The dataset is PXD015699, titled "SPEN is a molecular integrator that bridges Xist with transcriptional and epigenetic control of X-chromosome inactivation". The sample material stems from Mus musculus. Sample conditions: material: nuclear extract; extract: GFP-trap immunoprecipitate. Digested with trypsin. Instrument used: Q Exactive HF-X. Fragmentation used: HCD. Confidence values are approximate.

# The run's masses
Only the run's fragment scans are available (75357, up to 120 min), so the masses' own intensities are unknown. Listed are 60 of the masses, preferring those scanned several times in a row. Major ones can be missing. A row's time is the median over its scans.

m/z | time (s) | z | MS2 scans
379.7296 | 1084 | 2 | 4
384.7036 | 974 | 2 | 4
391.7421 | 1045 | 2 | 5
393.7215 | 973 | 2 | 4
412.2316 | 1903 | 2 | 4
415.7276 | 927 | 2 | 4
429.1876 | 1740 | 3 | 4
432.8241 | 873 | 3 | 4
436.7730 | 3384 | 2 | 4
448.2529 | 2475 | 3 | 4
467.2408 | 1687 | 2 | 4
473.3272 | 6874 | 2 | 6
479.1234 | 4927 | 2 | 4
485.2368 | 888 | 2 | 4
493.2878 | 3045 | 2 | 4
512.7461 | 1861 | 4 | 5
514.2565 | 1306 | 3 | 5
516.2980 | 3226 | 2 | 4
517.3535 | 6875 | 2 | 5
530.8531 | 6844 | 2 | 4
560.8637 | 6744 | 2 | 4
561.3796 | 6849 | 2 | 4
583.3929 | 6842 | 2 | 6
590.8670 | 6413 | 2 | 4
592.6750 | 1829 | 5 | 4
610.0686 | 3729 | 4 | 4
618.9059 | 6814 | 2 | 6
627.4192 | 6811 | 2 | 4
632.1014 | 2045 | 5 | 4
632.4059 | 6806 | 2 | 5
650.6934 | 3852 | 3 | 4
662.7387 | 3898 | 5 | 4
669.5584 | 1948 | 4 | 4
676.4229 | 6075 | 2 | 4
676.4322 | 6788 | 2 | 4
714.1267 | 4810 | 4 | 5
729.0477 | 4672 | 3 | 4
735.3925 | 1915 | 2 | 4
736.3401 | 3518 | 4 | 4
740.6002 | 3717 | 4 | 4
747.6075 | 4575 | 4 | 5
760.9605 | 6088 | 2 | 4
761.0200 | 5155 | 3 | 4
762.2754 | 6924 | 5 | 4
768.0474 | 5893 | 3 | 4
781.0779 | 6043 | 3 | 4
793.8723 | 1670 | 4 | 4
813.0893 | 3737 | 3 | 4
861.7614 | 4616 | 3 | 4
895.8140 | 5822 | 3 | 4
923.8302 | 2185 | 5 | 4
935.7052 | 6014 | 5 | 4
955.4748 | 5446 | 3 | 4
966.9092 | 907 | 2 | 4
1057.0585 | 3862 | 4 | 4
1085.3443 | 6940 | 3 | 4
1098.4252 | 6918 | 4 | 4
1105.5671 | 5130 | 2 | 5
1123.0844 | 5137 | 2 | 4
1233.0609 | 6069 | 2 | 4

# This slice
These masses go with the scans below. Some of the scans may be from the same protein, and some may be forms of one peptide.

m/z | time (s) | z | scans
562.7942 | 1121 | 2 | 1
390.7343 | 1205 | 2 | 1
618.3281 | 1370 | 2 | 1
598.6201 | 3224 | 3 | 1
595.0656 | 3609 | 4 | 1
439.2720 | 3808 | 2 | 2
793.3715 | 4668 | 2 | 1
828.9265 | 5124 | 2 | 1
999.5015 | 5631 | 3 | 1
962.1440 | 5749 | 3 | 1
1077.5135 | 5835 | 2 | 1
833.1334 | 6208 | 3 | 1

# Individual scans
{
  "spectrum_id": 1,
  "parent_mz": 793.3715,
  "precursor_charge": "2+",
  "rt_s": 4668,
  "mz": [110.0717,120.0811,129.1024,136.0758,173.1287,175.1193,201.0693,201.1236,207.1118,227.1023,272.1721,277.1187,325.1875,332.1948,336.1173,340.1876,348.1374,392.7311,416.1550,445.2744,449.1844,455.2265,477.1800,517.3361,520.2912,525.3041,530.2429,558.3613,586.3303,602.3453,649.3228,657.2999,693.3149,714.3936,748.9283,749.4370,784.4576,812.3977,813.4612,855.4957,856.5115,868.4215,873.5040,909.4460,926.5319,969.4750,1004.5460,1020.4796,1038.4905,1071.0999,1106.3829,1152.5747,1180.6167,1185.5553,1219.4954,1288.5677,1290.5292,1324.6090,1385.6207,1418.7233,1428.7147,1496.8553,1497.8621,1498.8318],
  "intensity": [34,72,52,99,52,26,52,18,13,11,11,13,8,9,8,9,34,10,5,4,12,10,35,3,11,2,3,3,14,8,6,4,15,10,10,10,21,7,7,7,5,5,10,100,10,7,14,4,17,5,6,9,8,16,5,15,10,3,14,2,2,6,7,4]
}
Match: SLPCFEPYEFTPR 0.99
Peak annotations: 120.0811 imm F, 136.0758 imm Y, 173.1287 a2, 175.1193 y1, 201.0693 int. PC, 201.1236 b2, 227.1023 int. EP, 272.1721 y2, 277.1187 int. FE, 348.1374 int. PCF, 455.2265 y7++, 477.1800 int. PCFE, 520.2912 y4, 530.2429 b5-H2O, 693.3149 y11++, 812.3977 y6, 909.4460 y7, 1020.4796 y8-H2O, 1038.4905 y8, 1185.5553 y9, 1288.5677 y10, 1385.6207 y11

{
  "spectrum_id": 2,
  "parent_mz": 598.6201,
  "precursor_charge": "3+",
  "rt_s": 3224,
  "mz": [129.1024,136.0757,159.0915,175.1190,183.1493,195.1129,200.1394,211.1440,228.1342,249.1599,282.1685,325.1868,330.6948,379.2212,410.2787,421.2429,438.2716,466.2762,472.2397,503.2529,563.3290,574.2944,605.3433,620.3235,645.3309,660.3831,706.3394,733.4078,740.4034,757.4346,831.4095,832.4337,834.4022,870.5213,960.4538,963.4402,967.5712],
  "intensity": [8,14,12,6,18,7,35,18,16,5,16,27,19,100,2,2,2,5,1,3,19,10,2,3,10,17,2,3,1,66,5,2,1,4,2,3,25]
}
Match: KIDDFSQEWAAQAER 0.90
Peak annotations: 159.0915 imm W, 175.1190 y1, 472.2397 b4, 503.2529 y4, 574.2944 y5, 645.3309 y6, 706.3394 b6, 831.4095 y7, 834.4022 b7, 960.4538 y8, 963.4402 b8
Probably mixed in: NLPLPPPPPPR/2 at m/z 597.85, with 228.1342 b2, 325.1868 b3, 438.2716 b4, 466.2762 y4, 563.3290 y5, 660.3831 y6, 757.4346 y7, 870.5213 y8, 967.5712 y9

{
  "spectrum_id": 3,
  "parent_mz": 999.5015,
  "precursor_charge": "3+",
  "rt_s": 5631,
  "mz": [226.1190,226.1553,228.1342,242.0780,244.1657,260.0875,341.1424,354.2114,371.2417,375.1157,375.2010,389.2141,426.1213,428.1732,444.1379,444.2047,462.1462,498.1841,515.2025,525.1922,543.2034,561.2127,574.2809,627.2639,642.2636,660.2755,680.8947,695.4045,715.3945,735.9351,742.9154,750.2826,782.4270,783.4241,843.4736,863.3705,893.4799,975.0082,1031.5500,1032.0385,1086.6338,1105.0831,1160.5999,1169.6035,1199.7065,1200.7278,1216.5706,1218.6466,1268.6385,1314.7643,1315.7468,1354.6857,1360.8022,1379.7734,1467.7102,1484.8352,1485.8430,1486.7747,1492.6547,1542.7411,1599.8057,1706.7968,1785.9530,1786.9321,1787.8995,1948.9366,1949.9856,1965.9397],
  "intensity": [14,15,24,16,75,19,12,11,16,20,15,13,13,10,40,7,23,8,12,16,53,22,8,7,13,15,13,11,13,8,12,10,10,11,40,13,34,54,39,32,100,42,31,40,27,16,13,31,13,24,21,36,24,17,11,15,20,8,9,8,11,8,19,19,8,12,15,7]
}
Match: DSDGSVVQFLYGEDGLDIPKTQFLQPK 0.95
Peak annotations: 226.1190 int. QP, 226.1553 y2-H2O, 228.1342 int. VQ, 242.0780 int. SDG-H2O, 244.1657 y2, 260.0875 int. SDG, 354.2114 y3-H2O, 375.1157 b4, 375.2010 int. VQF, 444.1379 b5-H2O, 462.1462 b5, 543.2034 b6-H2O, 561.2127 b6, 642.2636 b7-H2O, 660.2755 b7, 742.9154 y13++, 843.4736 y7-H2O, 893.4799 y16++, 975.0082 y17++, 1031.5500 y18++, 1086.6338 y9, 1105.0831 y19++, 1160.5999 y20-NH3++, 1199.7065 y10, 1218.6466 y21++, 1314.7643 y11, 1484.8352 y13, 1485.8430 y13 isotope, 1785.9530 y16

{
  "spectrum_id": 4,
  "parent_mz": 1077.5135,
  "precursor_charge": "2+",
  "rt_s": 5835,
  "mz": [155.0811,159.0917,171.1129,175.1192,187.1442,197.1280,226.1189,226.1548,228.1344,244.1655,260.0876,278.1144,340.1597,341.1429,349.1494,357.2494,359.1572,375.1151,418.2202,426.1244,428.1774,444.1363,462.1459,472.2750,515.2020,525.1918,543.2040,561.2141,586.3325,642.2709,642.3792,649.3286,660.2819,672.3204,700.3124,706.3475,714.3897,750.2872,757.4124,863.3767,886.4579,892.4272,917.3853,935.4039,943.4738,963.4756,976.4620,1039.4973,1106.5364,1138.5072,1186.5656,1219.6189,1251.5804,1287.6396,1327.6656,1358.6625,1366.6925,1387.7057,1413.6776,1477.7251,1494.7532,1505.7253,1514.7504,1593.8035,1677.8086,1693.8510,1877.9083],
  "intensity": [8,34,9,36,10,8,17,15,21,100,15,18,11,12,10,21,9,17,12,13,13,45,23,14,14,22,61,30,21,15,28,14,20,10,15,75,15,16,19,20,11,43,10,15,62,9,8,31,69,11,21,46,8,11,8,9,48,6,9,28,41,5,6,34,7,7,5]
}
Against scan 3, this peptide measures about 842.47 Da lighter. Shared peaks include scan 3's b4, b5, b6, b7 and y2. Shifted by that mass: scan 3's y13 to 642.3792 (y6 here), y16 to 943.4738 (y9 here).
Match: DSDGSVVQFLYGEDGLDIPK 0.99
Peak annotations: 171.1129 int. GL, 226.1548 y2-H2O, 228.1344 int. VQ, 244.1655 y2, 260.0876 int. SDG, 357.2494 y3, 359.1572 int. DGSV, 375.1151 b4, 444.1363 b5-H2O, 462.1459 b5, 472.2750 y4, 543.2040 b6-H2O, 561.2141 b6, 642.2709 b7-H2O, 642.3792 y6, 660.2819 b7, 757.4124 y7, 886.4579 y8, 935.4039 b9, 943.4738 y9, 1106.5364 y10, 1219.6189 y11, 1366.6925 y12, 1477.7251 y13-NH3, 1494.7532 y13, 1593.8035 y14

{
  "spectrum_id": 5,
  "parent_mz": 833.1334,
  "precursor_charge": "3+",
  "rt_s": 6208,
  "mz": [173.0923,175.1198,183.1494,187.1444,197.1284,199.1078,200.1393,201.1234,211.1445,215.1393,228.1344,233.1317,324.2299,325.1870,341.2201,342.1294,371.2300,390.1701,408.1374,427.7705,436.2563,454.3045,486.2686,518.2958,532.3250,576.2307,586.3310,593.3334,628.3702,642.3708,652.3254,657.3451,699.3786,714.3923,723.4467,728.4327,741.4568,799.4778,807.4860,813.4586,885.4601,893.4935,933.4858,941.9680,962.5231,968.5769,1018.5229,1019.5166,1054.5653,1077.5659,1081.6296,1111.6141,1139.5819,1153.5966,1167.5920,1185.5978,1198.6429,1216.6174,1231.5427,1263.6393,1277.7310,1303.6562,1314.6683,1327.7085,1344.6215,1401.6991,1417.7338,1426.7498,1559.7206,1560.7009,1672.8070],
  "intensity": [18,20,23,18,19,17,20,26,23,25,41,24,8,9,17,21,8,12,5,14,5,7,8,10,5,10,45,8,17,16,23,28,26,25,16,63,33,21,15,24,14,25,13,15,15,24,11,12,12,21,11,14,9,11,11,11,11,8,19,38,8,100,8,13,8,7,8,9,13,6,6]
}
Match: QVVSTLLINIIPEDYAPLNLSGK 0.90
Peak annotations: 200.1393 a2, 228.1344 b2, 324.2299 int. IIP, 325.1870 int. PLN, 341.2201 int. LIN, 342.1294 int. PED, 454.3045 int. LLIN, 518.2958 y5, 576.2307 int. PEDYA, 628.3702 b6, 652.3254 y12++, 723.4467 b7-H2O, 728.4327 y7, 741.4568 b7, 799.4778 y8, 962.5231 y9, 968.5769 b9, 1077.5659 y10, 1303.6562 y12

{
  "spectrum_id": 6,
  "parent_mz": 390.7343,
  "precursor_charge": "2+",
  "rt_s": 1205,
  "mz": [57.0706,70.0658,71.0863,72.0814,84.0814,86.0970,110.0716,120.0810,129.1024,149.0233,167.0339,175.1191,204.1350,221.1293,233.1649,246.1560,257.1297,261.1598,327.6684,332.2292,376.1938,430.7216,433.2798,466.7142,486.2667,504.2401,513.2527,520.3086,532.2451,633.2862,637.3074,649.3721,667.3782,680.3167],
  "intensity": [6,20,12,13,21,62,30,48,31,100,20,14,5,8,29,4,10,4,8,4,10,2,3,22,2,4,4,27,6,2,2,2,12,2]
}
Match: LFSTKGK 0.99
Peak annotations: 84.0814 imm K-NH3, 86.0970 imm L/I, 120.0810 imm F, 129.1024 y1-H2O, 204.1350 y2, 233.1649 a2, 261.1598 b2, 332.2292 y3, 433.2798 y4, 520.3086 y5, 649.3721 y6-H2O, 667.3782 y6

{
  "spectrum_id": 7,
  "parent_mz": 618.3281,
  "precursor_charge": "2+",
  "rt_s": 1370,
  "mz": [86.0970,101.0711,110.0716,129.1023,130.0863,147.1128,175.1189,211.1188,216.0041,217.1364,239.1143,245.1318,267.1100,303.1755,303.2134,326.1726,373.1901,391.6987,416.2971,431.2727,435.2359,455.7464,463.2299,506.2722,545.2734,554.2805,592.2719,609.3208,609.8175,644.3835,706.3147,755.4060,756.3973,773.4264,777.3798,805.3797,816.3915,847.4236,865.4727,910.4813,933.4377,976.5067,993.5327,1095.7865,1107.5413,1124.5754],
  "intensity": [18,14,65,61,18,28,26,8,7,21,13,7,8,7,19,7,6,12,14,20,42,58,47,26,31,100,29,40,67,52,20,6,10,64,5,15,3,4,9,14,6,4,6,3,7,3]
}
Match: [-17.0265]-QLTHENVQRK 0.99
Peak annotations: 86.0970 imm L/I, 101.0711 imm Q, 110.0716 imm H, 129.1023 y1-H2O, 130.0863 y1-NH3, 147.1128 y1, 211.1188 int. TH-CO, 239.1143 int. TH, 267.1100 int. HE, 303.2134 y2, 326.1726 b3, 431.2727 y3, 435.2359 a4, 455.7464 y7++, 463.2299 b4, 506.2722 y8++, 545.2734 b9++, 592.2719 b5, 609.3208 prec-H2O++, 609.8175 prec-NH3++, 644.3835 y5, 706.3147 b6, 756.3973 y6-NH3, 773.4264 y6, 805.3797 b7, 910.4813 y7, 933.4377 b8

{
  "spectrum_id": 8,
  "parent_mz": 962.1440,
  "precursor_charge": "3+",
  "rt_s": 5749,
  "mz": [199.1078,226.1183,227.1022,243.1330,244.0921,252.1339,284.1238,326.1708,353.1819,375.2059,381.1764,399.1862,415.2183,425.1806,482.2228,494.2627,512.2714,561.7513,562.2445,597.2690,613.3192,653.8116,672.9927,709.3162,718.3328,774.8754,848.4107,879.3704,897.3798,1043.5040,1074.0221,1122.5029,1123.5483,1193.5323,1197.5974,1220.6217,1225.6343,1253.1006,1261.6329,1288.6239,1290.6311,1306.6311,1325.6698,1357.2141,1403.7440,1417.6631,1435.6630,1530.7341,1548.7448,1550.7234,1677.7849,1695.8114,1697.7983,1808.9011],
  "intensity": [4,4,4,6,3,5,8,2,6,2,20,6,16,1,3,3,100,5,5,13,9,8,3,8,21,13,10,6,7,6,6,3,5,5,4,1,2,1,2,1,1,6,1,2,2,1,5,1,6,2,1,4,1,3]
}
Match: ESHAHFSTPQALELFLNYSVTPPGEI 0.99
Peak annotations: 199.1078 int. TP, 226.1183 int. PQ, 243.1330 y2-H2O, 252.1339 int. PPG, 284.1238 int. PGE, 353.1819 int. TPPG, 381.1764 int. PPGE, 415.2183 y4, 425.1806 b4, 494.2627 y5-H2O, 512.2714 y5, 561.7513 b10++, 597.2690 b11++, 613.3192 y6, 653.8116 b12++, 718.3328 b13++, 774.8754 b14++, 848.4107 b15++, 879.3704 b8-H2O, 897.3798 b8, 1043.5040 b18++, 1122.5029 b10, 1193.5323 b11, 1325.6698 y24-H2O++, 1435.6630 b13, 1530.7341 b14-H2O, 1548.7448 b14, 1695.8114 b15, 1808.9011 b16

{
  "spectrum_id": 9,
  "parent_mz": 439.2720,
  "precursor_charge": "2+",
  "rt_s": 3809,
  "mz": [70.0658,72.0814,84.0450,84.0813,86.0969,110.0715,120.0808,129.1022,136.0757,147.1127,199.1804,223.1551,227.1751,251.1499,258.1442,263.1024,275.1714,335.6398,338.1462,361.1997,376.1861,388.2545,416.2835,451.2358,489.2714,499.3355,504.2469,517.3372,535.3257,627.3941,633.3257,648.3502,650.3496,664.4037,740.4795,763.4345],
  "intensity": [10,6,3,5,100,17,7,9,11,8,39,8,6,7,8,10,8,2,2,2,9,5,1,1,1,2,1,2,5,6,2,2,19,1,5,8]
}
Match: unknown

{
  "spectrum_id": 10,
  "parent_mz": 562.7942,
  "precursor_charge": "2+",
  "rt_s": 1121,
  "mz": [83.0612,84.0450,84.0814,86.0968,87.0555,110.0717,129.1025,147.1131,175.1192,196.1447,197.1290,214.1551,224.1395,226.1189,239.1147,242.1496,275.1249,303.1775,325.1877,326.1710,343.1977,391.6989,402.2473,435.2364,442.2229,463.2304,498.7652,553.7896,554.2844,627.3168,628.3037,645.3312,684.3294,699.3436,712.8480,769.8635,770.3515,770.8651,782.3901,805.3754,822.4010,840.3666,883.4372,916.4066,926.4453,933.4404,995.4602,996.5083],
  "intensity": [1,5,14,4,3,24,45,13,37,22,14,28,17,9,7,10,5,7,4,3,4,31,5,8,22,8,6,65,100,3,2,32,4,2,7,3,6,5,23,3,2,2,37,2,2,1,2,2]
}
Match: QLTHENVQR 0.99
Peak annotations: 84.0450 imm E-H2O, 86.0968 imm L/I, 87.0555 imm N, 110.0717 imm H, 175.1192 y1, 214.1551 a2, 224.1395 b2-H2O, 239.1147 int. TH, 242.1496 b2, 303.1775 y2, 325.1877 b3-H2O, 326.1710 b3-NH3, 343.1977 b3, 391.6989 y6++, 402.2473 y3, 442.2229 y7++, 463.2304 b4-NH3, 498.7652 y8++, 553.7896 prec-H2O++, 554.2844 prec-NH3++, 627.3168 y5-H2O, 628.3037 y5-NH3, 645.3312 y5, 782.3901 y6, 883.4372 y7, 933.4404 b8-NH3

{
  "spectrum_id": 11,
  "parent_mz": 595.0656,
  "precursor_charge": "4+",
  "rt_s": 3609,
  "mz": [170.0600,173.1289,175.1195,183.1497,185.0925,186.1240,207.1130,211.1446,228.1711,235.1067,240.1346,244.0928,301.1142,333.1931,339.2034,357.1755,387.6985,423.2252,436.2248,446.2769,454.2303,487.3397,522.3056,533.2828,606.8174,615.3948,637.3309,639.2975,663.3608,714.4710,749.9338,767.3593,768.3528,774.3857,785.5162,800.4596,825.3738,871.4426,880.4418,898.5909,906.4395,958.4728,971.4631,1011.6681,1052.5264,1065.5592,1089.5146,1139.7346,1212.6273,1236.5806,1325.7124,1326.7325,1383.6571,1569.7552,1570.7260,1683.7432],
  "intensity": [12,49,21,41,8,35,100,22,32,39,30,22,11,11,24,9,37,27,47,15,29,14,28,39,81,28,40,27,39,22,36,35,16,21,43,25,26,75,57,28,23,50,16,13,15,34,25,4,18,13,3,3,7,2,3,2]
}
Match: VKPLQDQNELFGKIQTDFEK 0.90
Peak annotations: 211.1446 b2-NH3, 228.1711 b2, 333.1931 int. FGK, 339.2034 int. PLQ, 357.1755 int. LQD, 423.2252 y3, 446.2769 int. LFGK, 454.2303 int. PLQD, 533.2828 y9++, 606.8174 y10++, 639.2975 y5, 663.3608 y11++, 767.3593 y6, 880.4418 y7, 906.4395 y15++, 1065.5592 y9, 1212.6273 y10, 1325.7124 y11
Probably mixed in: YASIEKNGEFFMSPHDFVTR/4 at m/z 594.53, with 175.1195 y1, 235.1067 b2, 522.3056 y4, 637.3309 y5, 774.3857 y6, 871.4426 y7, 958.4728 y8, 1089.5146 y9, 1236.5806 y10, 1383.6571 y11

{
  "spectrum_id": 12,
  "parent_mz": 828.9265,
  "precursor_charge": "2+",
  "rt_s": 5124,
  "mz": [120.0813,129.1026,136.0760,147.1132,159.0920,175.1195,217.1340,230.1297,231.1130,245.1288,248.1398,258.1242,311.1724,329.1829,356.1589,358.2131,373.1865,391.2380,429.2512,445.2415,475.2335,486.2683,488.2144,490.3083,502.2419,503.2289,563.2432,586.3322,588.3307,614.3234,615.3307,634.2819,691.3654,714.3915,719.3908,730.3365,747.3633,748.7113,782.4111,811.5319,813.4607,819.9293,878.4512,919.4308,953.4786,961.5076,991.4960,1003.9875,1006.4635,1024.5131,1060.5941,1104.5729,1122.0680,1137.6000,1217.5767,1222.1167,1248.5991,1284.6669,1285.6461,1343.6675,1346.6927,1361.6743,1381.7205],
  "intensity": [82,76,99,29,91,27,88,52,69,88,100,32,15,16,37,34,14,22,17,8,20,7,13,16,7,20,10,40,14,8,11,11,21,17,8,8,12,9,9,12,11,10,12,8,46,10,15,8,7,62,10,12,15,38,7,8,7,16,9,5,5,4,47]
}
Match: QFPFLAGNYEVIMK 0.99
Peak annotations: 120.0813 imm F, 129.1026 y1-H2O, 136.0760 imm Y, 147.1132 y1, 217.1340 int. FP-CO, 245.1288 int. FP, 248.1398 a2, 258.1242 b2-H2O, 356.1589 b3-NH3, 358.2131 int. PFL, 373.1865 b3, 391.2380 y3, 429.2512 int. PFLA, 486.2683 int. PFLAG, 490.3083 y4, 502.2419 b4-H2O, 503.2289 b4-NH3, 615.3307 b5-H2O, 691.3654 y12++, 782.4111 y6, 819.9293 prec-H2O++, 878.4512 y7-H2O, 953.4786 y8, 1024.5131 y9, 1137.6000 y10, 1248.5991 b11-H2O, 1284.6669 y11, 1381.7205 y12

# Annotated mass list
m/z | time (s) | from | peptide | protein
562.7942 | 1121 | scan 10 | QLTHENVQR | Sf3a3
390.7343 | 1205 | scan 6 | LFSTKGK | Sf3a3
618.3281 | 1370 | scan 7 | [-17.0265]-QLTHENVQRK | Sf3a3
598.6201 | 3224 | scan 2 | KIDDFSQEWAAQAER | Polr1a
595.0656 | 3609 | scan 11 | VKPLQDQNELFGKIQTDFEK | Sf3a3
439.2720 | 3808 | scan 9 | unassigned | -
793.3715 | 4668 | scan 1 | SLPCFEPYEFTPR | Polr1a
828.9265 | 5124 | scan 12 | QFPFLAGNYEVIMK | Polr1a
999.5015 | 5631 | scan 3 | DSDGSVVQFLYGEDGLDIPKTQFLQPK | Polr1a
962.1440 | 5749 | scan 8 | ESHAHFSTPQALELFLNYSVTPPGEI | Nanog
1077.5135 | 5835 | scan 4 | DSDGSVVQFLYGEDGLDIPK | Polr1a
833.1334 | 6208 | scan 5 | QVVSTLLINIIPEDYAPLNLSGK | Polr1a

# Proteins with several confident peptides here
- Scans 1, 2, 3, 4, 5 and 12: 6 peptides of DNA-directed RNA polymerase I subunit RPA1 (Polr1a, O35134). These scans cover residues 693-715, 941-953, 1016-1056 and 1173-1187 of its 1717 residues.
- Scans 6, 7, 10 and 11: 4 peptides of Splicing factor 3A subunit 3 (Sf3a3, Q9D554). These scans cover residues 200-219, 285-291 and 339-348 of its 501 residues.